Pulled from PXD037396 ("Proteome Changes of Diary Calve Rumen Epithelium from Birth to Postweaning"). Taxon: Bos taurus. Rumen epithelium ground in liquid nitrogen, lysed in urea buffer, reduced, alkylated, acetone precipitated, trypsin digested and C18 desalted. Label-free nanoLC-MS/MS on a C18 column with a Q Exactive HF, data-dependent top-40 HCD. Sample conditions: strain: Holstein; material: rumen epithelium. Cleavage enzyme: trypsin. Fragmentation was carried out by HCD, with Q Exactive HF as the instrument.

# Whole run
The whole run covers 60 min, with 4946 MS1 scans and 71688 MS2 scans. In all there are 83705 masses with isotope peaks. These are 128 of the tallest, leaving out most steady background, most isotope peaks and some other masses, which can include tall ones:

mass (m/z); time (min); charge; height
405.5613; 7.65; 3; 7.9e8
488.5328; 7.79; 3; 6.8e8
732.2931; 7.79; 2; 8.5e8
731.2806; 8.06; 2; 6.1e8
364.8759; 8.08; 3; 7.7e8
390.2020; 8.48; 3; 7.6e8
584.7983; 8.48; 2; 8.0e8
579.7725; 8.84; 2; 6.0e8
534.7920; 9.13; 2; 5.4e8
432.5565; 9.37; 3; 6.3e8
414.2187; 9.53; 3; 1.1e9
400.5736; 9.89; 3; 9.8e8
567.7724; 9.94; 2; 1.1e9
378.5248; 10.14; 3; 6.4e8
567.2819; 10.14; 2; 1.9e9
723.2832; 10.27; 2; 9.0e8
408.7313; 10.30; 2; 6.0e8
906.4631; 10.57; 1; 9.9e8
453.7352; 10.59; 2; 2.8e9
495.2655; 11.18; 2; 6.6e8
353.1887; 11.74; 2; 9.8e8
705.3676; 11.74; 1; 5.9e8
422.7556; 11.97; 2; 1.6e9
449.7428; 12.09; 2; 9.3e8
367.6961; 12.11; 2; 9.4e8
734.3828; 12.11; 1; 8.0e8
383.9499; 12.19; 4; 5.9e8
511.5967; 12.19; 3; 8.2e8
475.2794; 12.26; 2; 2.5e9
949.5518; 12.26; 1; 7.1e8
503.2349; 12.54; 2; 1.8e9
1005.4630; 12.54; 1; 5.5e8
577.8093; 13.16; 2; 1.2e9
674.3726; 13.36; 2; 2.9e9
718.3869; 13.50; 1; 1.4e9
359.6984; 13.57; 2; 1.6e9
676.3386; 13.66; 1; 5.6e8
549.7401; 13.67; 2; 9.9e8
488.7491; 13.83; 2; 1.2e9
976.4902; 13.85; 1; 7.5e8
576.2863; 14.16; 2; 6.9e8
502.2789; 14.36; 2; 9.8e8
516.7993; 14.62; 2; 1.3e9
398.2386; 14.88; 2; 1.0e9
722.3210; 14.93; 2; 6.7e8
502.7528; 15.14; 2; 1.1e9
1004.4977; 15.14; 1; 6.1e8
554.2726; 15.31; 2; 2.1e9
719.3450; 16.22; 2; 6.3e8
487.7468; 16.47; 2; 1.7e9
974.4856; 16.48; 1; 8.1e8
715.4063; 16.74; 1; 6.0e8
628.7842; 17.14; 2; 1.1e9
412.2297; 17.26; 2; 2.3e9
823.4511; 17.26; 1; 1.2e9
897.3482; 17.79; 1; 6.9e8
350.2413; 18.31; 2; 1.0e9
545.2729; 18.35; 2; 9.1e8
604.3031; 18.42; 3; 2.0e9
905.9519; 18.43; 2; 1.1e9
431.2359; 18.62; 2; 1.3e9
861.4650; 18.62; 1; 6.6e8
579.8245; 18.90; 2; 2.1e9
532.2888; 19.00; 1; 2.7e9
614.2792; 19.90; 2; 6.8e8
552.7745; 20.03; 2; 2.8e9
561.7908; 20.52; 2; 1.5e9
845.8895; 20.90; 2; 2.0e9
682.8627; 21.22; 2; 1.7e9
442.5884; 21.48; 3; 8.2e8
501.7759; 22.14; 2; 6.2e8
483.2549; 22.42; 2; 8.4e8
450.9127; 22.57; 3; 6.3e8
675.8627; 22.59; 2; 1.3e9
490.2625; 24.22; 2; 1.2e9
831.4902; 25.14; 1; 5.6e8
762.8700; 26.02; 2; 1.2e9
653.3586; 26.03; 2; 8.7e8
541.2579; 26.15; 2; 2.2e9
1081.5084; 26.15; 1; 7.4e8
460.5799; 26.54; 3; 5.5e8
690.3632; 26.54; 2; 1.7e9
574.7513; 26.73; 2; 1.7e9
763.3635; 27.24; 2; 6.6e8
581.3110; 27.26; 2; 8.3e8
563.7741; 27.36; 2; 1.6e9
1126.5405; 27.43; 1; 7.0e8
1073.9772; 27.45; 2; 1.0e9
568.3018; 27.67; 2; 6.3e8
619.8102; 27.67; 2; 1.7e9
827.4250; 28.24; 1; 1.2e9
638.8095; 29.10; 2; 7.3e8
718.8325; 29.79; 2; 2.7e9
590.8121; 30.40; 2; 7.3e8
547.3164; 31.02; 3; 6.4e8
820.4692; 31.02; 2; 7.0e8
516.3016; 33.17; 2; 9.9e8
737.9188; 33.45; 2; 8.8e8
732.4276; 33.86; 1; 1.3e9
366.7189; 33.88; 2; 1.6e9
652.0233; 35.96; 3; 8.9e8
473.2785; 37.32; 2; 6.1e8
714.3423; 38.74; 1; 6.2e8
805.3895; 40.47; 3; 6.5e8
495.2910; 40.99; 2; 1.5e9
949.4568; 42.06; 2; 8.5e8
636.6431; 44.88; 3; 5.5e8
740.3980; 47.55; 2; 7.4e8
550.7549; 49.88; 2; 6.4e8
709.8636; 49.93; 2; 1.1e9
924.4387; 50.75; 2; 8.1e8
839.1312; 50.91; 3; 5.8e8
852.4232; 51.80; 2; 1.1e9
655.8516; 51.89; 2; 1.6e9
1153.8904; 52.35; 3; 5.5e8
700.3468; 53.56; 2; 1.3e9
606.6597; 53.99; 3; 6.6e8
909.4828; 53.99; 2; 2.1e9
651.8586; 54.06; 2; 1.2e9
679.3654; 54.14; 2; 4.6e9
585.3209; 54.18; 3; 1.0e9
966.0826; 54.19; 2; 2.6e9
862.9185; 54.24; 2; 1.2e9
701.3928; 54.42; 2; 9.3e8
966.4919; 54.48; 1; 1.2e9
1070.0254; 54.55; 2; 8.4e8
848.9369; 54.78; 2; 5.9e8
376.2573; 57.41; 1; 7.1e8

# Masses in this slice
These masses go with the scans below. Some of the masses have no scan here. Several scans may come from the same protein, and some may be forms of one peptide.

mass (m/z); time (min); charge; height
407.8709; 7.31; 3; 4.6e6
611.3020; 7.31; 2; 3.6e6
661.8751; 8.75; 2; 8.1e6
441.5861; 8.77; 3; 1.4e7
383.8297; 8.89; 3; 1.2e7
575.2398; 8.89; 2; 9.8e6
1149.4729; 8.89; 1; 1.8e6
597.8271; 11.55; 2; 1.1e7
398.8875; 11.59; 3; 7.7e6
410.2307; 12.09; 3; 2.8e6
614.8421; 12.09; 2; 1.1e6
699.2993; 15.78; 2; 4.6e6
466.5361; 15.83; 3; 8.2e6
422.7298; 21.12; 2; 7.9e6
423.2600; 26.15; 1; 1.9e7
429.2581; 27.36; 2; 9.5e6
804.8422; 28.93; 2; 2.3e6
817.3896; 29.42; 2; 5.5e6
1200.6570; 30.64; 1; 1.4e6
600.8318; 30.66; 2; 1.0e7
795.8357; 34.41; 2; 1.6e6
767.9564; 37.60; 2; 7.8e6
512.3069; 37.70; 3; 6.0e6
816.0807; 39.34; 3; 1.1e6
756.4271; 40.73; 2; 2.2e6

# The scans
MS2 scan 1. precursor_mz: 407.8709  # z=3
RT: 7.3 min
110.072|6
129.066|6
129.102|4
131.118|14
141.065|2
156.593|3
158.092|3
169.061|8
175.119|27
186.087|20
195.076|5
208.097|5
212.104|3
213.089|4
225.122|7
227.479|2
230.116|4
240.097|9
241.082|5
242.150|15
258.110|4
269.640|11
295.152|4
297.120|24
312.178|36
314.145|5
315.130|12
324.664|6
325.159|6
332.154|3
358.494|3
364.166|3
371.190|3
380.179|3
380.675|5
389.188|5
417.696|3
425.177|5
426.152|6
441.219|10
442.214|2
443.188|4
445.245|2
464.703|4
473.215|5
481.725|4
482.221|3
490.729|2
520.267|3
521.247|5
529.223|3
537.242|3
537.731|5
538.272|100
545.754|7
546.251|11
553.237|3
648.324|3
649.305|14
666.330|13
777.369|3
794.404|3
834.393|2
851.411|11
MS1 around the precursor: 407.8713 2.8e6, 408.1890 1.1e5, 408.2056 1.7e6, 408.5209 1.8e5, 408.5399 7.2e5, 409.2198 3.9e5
Peptide: LQEGQQPEHR, probability 0.99
Source protein: Periplakin (PPL, F1N2K8)
Fragment assignments: imm H (110.072); y2^2 (156.593); y1-NH3 (158.092); y1 (175.119); internal GQ (186.087); b2-NH3 (225.122); internal QE-H2O (240.097); b2 (242.150); internal QE (258.110); y4^2 (269.640); y2-NH3 (295.152); internal QEG-H2O (297.120); y2 (312.178); internal GQQ (314.145); internal QEG (315.130); y5-H2O^2 (324.664); y5-NH3^2 (325.159); b3 (371.190); y6-NH3^2 (389.188); y7-NH3^2 (417.696); y3 (441.219); internal QEGQ (443.188); y8-H2O^2 (481.725); y8-NH3^2 (482.221); y8^2 (490.729); y4-H2O (520.267); y4-NH3 (521.247); y4 (538.272); y9-H2O^2 (545.754); y9-NH3^2 (546.251); y5-H2O (648.324); y5-NH3 (649.305); y5 (666.330); y6-NH3 (777.369); y7-NH3 (834.393); y7 (851.411)

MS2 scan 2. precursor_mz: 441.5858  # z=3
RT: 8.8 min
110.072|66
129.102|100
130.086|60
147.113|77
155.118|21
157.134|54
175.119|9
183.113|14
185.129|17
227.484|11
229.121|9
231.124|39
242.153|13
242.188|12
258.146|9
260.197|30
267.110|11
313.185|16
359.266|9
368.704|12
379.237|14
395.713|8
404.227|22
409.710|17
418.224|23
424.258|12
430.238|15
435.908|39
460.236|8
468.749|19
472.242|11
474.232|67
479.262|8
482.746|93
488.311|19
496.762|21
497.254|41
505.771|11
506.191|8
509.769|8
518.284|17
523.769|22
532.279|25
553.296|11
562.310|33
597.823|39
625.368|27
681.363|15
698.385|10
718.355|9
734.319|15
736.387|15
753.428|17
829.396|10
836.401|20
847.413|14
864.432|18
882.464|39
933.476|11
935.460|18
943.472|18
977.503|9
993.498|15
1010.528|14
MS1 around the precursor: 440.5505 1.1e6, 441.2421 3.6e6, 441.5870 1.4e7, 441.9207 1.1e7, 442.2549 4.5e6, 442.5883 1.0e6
Peptide: KALQEQHEVLK, probability 0.99
Source protein: Periplakin (PPL, F1N2K8)
Fragment assignments: imm H (110.072); y1-H2O (129.102); y1-NH3 (130.086); y1 (147.113); internal AL-CO (157.134); b2-NH3 (183.113); internal AL (185.129); internal EV (229.121); y2-H2O (242.188); y2 (260.197); internal HE (267.110); y5^2 (313.185); y3 (359.266); y6-NH3^2 (368.704); b7-NH3^2 (409.710); b7^2 (418.224); b4-NH3 (424.258); p-NH3^3 (435.908); b8-NH3^2 (474.232); internal HEVL (479.262); b8^2 (482.746); y4 (488.311); y8-H2O^2 (496.762); y8-NH3^2 (497.254); y8^2 (505.771); b9-NH3^2 (523.769); b9^2 (532.279); b5-NH3 (553.296); y9^2 (562.310); y10^2 (597.823); y5 (625.368); b6-NH3 (681.363); b6 (698.385); y6 (753.428); y7 (882.464); y8-NH3 (993.498); y8 (1010.528)

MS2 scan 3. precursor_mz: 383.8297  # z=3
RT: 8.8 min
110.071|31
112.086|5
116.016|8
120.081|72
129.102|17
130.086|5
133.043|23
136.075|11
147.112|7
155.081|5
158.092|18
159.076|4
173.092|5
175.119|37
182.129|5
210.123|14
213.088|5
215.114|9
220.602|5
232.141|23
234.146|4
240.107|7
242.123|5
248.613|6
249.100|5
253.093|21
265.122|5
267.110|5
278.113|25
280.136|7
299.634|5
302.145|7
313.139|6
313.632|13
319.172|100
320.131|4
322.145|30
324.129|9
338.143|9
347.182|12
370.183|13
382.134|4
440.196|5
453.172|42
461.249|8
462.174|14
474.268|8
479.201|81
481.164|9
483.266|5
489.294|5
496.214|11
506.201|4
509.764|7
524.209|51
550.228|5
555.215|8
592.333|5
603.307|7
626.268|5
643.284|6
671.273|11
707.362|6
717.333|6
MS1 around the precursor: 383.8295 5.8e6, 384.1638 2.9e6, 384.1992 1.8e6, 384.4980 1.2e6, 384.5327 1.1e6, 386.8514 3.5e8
Peptide: AEHDAFC(+57.02)SGR, probability 0.99
Source protein: Periplakin (PPL, F1N2K8)
Fragment assignments: imm H (110.071); imm R-NH3 (112.086); imm F (120.081); imm C(cam) (133.043); y1-NH3 (158.092); a2 (173.092); y1 (175.119); y2-NH3 (215.114); y2 (232.141); y4^2 (240.107); internal EH-H2O (249.100); internal HD (253.093); internal EH (267.110); y3-NH3 (302.145); y3 (319.172); b3-H2O (320.131); internal HDA (324.129); b3 (338.143); internal EHD (382.134); b4 (453.172); y4-NH3 (462.174); y4 (479.201); a5 (496.214); b5-H2O (506.201); b5 (524.209); y5 (626.268); a6 (643.284); b6 (671.273)

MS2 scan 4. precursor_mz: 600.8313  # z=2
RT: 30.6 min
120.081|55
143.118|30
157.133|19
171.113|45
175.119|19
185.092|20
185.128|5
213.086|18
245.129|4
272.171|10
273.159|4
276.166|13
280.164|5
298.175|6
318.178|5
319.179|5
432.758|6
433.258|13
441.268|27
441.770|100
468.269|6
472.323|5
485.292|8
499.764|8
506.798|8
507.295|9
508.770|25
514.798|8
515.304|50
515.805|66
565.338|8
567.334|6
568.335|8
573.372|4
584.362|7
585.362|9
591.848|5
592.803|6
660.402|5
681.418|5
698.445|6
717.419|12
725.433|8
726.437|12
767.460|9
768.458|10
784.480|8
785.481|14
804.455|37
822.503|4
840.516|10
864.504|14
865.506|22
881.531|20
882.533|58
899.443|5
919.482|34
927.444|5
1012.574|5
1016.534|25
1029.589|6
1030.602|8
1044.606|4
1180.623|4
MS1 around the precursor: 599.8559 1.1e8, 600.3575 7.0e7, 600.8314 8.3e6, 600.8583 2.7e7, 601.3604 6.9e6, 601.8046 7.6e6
Peptide: ALPDSGSTALLR, probability 0.99
Source protein: Periplakin (PPL, F1N2K8)
Fragment assignments: a2 (157.133); y1 (175.119); b2 (185.128); y4 (472.323); y10-H2O^2 (499.764); y10^2 (508.770); y5 (573.372); y6 (660.402); y7 (717.419); y8 (804.455); y9 (919.482); y10 (1016.534)

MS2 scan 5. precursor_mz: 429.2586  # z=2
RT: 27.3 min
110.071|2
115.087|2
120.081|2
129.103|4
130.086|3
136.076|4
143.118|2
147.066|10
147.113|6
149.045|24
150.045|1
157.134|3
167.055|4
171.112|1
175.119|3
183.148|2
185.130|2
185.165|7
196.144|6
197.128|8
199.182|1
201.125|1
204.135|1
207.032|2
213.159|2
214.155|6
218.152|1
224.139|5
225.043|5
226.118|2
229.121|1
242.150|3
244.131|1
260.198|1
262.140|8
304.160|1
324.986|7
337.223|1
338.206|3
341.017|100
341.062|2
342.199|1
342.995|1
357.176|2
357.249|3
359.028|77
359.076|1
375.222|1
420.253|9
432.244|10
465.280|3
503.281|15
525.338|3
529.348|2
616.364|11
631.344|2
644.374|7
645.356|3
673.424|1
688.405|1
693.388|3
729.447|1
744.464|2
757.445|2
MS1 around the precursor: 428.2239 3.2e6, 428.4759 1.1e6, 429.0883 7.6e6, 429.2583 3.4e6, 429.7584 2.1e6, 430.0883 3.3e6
Peptide: QLLAGLDK, probability 0.99
Source protein: Periplakin (PPL, F1N2K8)
Fragment assignments: y1-H2O (129.103); y1-NH3 (130.086); y1 (147.113); a2 (214.155); b2-H2O (224.139); b2 (242.150); y2-H2O (244.131); y2 (262.140); b3-H2O (337.223); b3-NH3 (338.206); internal AGLD (357.176); y3 (375.222); p-H2O^2 (420.253); y4 (432.244); b5-H2O (465.280); y5 (503.281); y6 (616.364); b7-H2O (693.388); y7 (729.447)

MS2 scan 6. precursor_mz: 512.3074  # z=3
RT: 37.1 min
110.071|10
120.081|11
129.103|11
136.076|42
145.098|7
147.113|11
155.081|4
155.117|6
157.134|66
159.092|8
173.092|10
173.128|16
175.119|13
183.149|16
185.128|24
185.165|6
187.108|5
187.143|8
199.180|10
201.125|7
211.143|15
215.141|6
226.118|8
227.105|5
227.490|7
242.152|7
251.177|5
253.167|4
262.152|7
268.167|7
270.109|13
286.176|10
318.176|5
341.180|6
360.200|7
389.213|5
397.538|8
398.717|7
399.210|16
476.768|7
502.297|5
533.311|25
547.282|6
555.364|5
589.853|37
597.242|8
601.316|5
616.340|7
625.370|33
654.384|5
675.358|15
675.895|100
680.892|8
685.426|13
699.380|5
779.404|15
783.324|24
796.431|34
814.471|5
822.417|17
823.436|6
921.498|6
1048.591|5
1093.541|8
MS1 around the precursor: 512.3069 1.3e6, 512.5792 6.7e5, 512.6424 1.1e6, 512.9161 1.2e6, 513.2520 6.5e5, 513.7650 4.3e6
Peptide: AITAILRPPLEQGR, probability 0.99
Source protein: Periplakin (PPL, F1N2K8)
Fragment assignments: internal TA-CO (145.098); internal TA-H2O (155.081); a2 (157.134); internal TA (173.092); y1 (175.119); internal PL-CO (183.149); b2 (185.128); internal PL (211.143); b3-H2O (268.167); b3 (286.176); y3 (360.200); y7^2 (398.717); y8^2 (476.768); y9^2 (533.311); y10^2 (589.853); y11^2 (625.370); y12^2 (675.895); b13^2 (680.892); y6 (699.380); y7-NH3 (779.404); y7 (796.431); y9-NH3 (1048.591)

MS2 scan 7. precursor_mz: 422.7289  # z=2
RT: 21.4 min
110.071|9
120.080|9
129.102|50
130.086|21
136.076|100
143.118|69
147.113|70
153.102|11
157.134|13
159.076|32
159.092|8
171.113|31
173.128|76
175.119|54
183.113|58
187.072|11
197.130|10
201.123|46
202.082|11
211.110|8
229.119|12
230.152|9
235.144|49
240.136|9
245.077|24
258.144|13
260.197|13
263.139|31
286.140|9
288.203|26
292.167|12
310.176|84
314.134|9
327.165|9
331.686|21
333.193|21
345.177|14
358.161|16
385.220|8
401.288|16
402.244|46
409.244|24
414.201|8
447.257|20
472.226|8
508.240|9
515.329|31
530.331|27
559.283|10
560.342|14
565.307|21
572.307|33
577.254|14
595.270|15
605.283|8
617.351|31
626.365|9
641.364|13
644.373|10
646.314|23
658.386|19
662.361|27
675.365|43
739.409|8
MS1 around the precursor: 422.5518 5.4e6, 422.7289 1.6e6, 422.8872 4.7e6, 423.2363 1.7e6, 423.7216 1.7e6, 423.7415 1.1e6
Peptide: DAQELLR, probability 0.90
Source protein: Periplakin (PPL, F1N2K8)
Fragment assignments: a2 (159.076); y1 (175.119); b2 (187.072); y2 (288.203); y3 (401.288); y4 (530.331); y5-NH3 (641.364); y5 (658.386)

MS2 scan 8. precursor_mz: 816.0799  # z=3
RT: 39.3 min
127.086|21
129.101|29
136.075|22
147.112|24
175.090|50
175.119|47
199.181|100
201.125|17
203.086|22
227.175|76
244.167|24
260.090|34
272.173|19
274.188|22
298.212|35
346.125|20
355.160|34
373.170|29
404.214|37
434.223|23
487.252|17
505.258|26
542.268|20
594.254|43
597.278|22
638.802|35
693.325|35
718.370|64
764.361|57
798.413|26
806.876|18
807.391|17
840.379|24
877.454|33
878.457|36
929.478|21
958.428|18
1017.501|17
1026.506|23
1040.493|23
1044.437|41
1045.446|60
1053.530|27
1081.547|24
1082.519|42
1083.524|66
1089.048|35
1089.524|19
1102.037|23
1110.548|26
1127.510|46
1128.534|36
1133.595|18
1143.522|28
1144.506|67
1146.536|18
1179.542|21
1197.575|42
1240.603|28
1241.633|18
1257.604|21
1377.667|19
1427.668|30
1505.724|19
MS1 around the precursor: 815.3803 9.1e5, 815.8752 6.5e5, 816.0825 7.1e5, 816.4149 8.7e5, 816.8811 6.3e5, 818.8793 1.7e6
Peptide: LLAASQ(+0.98)ARQQHLSSLQDYMQR picked at isotope +1, probability 0.30 or LLAASQARQ(+0.98)QHLSSLQDYMQR picked at isotope +1, probability 0.20 or LLAASQARQQHLSSLQDYMQR picked at isotope +2, probability 0.20 or LLAASQARQQ(+0.98)HLSSLQDYMQR picked at isotope +1, probability 0.20
The 1 Da shift has two readings: isotope or deamidation.
Source protein: Periplakin (PPL, F1N2K8)
Fragment assignments (best match): imm Y (136.075); y1 (175.119); a2 (199.181); b2 (227.175); b3 (298.212); y3 (434.223); y4 (597.278); y6 (840.379); y8 (1040.493); y9 (1127.510); y10 (1240.603); y11 (1377.667); y12 (1505.724)

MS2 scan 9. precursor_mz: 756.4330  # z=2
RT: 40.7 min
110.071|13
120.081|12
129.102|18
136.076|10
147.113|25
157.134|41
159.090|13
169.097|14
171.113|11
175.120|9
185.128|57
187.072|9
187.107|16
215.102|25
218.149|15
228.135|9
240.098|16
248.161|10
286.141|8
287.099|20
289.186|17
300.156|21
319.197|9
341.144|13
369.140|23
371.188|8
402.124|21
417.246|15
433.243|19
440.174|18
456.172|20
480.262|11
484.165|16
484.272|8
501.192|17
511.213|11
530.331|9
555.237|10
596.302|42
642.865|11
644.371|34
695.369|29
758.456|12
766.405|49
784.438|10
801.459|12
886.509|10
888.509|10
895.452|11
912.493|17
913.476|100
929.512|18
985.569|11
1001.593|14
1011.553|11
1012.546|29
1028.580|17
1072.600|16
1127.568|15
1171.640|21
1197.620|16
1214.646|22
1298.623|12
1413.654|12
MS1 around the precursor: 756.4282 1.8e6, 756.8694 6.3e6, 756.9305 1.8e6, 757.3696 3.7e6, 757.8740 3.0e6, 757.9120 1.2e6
Peptide: ALLGEVQR(+0.98)NLQAAK, probability 0.90
Source protein: Periplakin (PPL, F1N2K8)
Fragment assignments: y1-H2O (129.102); y1 (147.113); a2 (157.134); b2 (185.128); y2 (218.149); internal GEV (286.141); y3 (289.186); internal LGE (300.156); y4 (417.246); b5 (484.272); y5 (530.331); y6 (644.371); y7-NH3 (784.438); y7 (801.459); y8-NH3 (912.493); y8 (929.512); y9-NH3 (1011.553); y9 (1028.580); y11-NH3 (1197.620); y11 (1214.646)

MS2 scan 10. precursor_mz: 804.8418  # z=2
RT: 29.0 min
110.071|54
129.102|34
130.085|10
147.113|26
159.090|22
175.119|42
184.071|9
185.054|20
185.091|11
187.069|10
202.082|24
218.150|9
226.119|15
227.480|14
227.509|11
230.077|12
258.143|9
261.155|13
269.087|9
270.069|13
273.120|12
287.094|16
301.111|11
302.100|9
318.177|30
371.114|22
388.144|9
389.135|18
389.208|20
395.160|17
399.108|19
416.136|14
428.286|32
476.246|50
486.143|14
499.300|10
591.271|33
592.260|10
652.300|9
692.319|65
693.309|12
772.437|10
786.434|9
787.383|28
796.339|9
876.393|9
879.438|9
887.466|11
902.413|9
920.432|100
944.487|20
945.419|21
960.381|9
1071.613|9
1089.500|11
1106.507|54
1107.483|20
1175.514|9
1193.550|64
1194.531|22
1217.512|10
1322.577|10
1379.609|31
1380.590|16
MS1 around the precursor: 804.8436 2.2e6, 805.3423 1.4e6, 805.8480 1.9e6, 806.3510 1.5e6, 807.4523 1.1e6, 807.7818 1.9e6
Peptide: NN(+0.98)GESWDLTDSAGNK, probability 0.98
Source protein: Periplakin (PPL, F1N2K8)
Fragment assignments: y1-H2O (129.102); y1-NH3 (130.085); y1 (147.113); imm W (159.090); internal GE (187.069); a2 (202.082); b2 (230.077); y2 (261.155); b3-H2O (269.087); b3-NH3 (270.069); b3 (287.094); internal N(+0.98)GE (302.100); y3 (318.177); a4 (388.144); y4 (389.208); b4-NH3 (399.108); b4 (416.136); y5 (476.246); b5-NH3 (486.143); y6 (591.271); y7 (692.319); y8-H2O (787.383); p-NH3^2 (796.339); y9-H2O (902.413); y9 (920.432); y10-NH3 (1089.500); y10 (1106.507); y11-H2O (1175.514); y11 (1193.550); y12 (1322.577); y13 (1379.609)

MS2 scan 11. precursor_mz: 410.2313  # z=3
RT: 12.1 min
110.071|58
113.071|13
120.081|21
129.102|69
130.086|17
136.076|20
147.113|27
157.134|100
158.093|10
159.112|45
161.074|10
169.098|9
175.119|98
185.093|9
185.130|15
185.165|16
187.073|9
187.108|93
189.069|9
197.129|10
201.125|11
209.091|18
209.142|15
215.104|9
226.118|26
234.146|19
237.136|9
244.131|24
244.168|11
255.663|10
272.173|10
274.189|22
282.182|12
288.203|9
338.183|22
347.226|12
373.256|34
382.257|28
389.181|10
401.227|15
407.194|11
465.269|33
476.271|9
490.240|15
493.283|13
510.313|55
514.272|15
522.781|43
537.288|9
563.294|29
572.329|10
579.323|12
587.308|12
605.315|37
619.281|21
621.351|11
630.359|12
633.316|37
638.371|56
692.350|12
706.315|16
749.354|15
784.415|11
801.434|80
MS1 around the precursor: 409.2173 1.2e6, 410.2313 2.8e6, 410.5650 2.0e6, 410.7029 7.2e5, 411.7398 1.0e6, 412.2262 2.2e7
Peptide: ALDKYQHVVR, probability 0.99
Source protein: Periplakin (PPL, F1N2K8)
Fragment assignments: imm H (110.071); imm Y (136.076); a2 (157.134); y1-NH3 (158.093); y1 (175.119); b2 (185.130); internal HV-CO (209.142); internal HV (237.136); internal DK (244.131); y4^2 (255.663); y2 (274.189); y3 (373.256); y6^2 (401.227); internal DKY (407.194); y7^2 (465.269); y4-NH3 (493.283); y4 (510.313); y8-NH3^2 (514.272); y8^2 (522.781); y9^2 (579.323); y5-NH3 (621.351); y5 (638.371); y6-NH3 (784.415); y6 (801.434)

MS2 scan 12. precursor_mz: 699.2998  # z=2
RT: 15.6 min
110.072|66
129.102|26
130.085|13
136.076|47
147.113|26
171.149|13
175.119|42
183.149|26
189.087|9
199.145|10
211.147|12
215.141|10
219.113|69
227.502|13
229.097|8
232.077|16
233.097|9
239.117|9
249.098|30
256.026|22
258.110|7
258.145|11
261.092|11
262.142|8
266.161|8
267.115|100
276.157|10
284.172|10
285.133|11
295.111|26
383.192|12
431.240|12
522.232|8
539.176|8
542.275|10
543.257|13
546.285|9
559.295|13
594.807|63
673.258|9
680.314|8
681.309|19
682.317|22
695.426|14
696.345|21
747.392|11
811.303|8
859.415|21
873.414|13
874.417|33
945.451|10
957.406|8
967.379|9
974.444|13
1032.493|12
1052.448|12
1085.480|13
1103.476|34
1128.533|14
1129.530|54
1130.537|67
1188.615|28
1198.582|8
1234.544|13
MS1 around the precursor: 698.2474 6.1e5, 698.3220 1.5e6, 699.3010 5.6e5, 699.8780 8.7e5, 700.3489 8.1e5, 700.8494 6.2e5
Peptide: YMEDYHQFHK, probability 0.99
Source protein: Periplakin (PPL, F1N2K8)
Fragment assignments: imm H (110.072); y1-H2O (129.102); y1-NH3 (130.085); imm Y (136.076); y1 (147.113); y2-H2O (266.161); a2 (267.115); y2 (284.172); b2 (295.111); y3 (431.240); b4 (539.176); y4-NH3 (542.275); y4 (559.295); y5 (696.345); y6 (859.415); y7-NH3 (957.406); b7 (967.379); y7 (974.444); y8-H2O (1085.480); y8 (1103.476); y9 (1234.544)

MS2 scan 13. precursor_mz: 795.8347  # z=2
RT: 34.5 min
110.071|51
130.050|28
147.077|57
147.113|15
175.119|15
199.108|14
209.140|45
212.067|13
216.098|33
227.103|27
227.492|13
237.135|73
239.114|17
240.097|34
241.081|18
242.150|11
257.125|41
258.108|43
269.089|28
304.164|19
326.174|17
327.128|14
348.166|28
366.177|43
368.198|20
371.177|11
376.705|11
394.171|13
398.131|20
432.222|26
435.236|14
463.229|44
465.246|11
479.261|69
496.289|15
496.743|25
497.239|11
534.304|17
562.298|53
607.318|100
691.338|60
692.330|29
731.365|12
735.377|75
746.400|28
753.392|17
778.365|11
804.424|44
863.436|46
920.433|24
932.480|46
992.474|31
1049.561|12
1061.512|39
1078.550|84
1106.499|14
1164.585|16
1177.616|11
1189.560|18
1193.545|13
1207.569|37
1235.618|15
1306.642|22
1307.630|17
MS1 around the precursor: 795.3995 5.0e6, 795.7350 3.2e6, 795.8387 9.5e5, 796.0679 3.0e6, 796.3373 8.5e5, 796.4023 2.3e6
Peptide: N(-17.03)NGESWDLTDSAGNK, probability 0.20 or NN(-17.03)GESWDLTDSAGNK, probability 0.20
The peaks do not settle the modification site.
Source protein: Periplakin (PPL, F1N2K8), if the peptide is right
Fragment assignments (best match): y1 (147.113); b2 (212.067); b3 (269.089); b4 (398.131); y9 (920.433); y11 (1193.545)

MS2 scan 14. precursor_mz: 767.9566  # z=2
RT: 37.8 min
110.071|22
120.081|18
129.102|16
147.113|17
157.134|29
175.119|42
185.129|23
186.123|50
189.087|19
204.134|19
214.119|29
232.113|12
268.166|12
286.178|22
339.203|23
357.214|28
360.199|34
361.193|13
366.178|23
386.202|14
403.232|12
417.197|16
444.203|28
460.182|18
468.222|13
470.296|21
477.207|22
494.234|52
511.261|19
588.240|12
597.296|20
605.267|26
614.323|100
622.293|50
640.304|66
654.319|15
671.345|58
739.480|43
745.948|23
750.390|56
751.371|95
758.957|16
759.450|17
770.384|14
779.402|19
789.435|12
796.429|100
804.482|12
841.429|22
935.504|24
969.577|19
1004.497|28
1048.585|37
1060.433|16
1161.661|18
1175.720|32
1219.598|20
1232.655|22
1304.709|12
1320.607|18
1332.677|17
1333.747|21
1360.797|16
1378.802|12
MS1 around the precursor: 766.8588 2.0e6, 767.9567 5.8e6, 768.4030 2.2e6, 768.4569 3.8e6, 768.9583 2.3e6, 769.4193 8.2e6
Same neutral mass as scan 6, at another charge. Shared peaks include scan 6's b2, b3, y1, y3 and y7.
Peptide: AITAILRPPLEQGR, probability 0.99
Source protein: Periplakin (PPL, F1N2K8)
Fragment assignments: a2 (157.134); y1 (175.119); b2 (185.129); b3-H2O (268.166); b3 (286.178); b4-H2O (339.203); b4 (357.214); y3 (360.199); b5 (470.296); b7 (739.480); p-H2O^2 (758.957); p-NH3^2 (759.450); y7-NH3 (779.402); y7 (796.429); y8-NH3 (935.504); y9-NH3 (1048.585); y10-NH3 (1161.661); b11 (1175.720); y12-NH3 (1333.747); b13 (1360.797)

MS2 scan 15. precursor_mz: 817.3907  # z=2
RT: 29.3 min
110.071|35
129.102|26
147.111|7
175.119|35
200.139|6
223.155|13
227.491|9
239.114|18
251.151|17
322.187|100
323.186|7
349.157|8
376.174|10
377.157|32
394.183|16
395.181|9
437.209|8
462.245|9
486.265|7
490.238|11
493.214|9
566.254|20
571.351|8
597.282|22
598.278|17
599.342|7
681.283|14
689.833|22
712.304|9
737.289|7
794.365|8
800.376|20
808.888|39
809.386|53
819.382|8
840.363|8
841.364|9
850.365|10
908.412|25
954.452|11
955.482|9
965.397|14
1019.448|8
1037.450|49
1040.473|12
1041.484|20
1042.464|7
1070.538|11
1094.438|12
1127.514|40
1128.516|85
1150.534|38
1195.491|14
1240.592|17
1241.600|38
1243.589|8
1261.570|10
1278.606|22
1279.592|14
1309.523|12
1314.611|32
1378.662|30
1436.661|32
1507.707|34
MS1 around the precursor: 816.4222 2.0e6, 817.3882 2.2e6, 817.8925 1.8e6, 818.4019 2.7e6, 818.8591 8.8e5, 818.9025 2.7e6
Peptide: QQHLSSLQDYMQR, probability 0.99
Source protein: Periplakin (PPL, F1N2K8)
Fragment assignments: imm H (110.071); y1 (175.119); b2-H2O (239.114); b3-H2O (376.174); b3-NH3 (377.157); b3 (394.183); b4-NH3 (490.238); y4 (597.282); y5 (712.304); p-NH3^2 (808.888); p-NH3^2 iso1 (809.386); y6 (840.363); y8 (1040.473); y9 (1127.514); y10 (1240.592)

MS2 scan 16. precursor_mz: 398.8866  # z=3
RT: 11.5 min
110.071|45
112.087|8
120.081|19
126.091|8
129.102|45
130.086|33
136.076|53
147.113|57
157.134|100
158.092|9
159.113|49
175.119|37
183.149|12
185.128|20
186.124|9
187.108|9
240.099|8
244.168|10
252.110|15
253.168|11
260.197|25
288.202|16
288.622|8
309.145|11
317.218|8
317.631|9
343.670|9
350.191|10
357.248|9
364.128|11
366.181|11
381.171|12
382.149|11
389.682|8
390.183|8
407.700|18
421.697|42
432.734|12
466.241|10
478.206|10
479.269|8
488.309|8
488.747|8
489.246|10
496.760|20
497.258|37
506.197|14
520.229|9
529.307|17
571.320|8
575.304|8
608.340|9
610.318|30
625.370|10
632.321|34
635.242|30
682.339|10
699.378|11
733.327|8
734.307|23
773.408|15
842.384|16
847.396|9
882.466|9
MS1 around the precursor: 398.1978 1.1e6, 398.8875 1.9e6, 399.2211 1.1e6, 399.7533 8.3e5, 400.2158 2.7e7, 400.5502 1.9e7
Relative to scan 2, this peptide measures about 128.10 Da lighter. Shared peaks include that scan's y1, y2, y4, y5 and y7.
Peptide: ALQEQHEVLK, probability 0.99
Source protein: Periplakin (PPL, F1N2K8)
Fragment assignments: imm H (110.071); y1-H2O (129.102); y1-NH3 (130.086); y1 (147.113); a2 (157.134); b2 (185.128); y2 (260.197); y7-H2O^2 (432.734); y4 (488.309); y8-H2O^2 (496.760); y8-NH3^2 (497.258); y5-NH3 (608.340); y5 (625.370); y7 (882.466)

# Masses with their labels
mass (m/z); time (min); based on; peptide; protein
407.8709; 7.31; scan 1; LQEGQQPEHR; PPL
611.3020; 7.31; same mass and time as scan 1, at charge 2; LQEGQQPEHR; PPL
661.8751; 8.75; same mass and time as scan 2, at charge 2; KALQEQHEVLK; PPL
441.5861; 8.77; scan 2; KALQEQHEVLK; PPL
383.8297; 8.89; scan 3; AEHDAFC(+57.02)SGR; PPL
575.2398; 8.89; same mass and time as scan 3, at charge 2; AEHDAFC(+57.02)SGR; PPL
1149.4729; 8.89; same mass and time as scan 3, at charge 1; AEHDAFC(+57.02)SGR; PPL
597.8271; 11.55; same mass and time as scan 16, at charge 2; ALQEQHEVLK; PPL
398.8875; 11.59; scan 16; ALQEQHEVLK; PPL
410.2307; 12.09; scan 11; ALDKYQHVVR; PPL
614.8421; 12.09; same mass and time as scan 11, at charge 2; ALDKYQHVVR; PPL
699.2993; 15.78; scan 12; YMEDYHQFHK; PPL
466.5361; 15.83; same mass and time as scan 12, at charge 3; YMEDYHQFHK; PPL
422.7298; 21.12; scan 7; DAQELLR; PPL
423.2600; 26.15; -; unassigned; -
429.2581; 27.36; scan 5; QLLAGLDK; PPL
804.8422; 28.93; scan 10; NN(+0.98)GESWDLTDSAGNK; PPL
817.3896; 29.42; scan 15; QQHLSSLQDYMQR; PPL
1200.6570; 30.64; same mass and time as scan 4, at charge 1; ALPDSGSTALLR; PPL
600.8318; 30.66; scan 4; ALPDSGSTALLR; PPL
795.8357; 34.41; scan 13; N(-17.03)NGESWDLTDSAGNK (only a guess); PPL, if the peptide is right
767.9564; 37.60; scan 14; AITAILRPPLEQGR; PPL
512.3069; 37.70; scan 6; AITAILRPPLEQGR; PPL
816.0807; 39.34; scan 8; LLAASQ(+0.98)ARQQHLSSLQDYMQR picked at isotope +1 (uncertain); PPL
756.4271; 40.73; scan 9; ALLGEVQR(+0.98)NLQAAK; PPL

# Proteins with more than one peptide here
- Scans 1, 2, 3, 4, 5, 6, 7, 8, 9, 10, 11, 12, 14, 15 and 16: 14 peptides of Periplakin (PPL, F1N2K8). These scans cover residues 174-183, 312-332, 429-438, 442-448, 481-490, 539-553, 593-603, 618-625, 636-649, 688-699, 779-792 and 842-851 of its 1871 residues. Scan 13 may belong here too.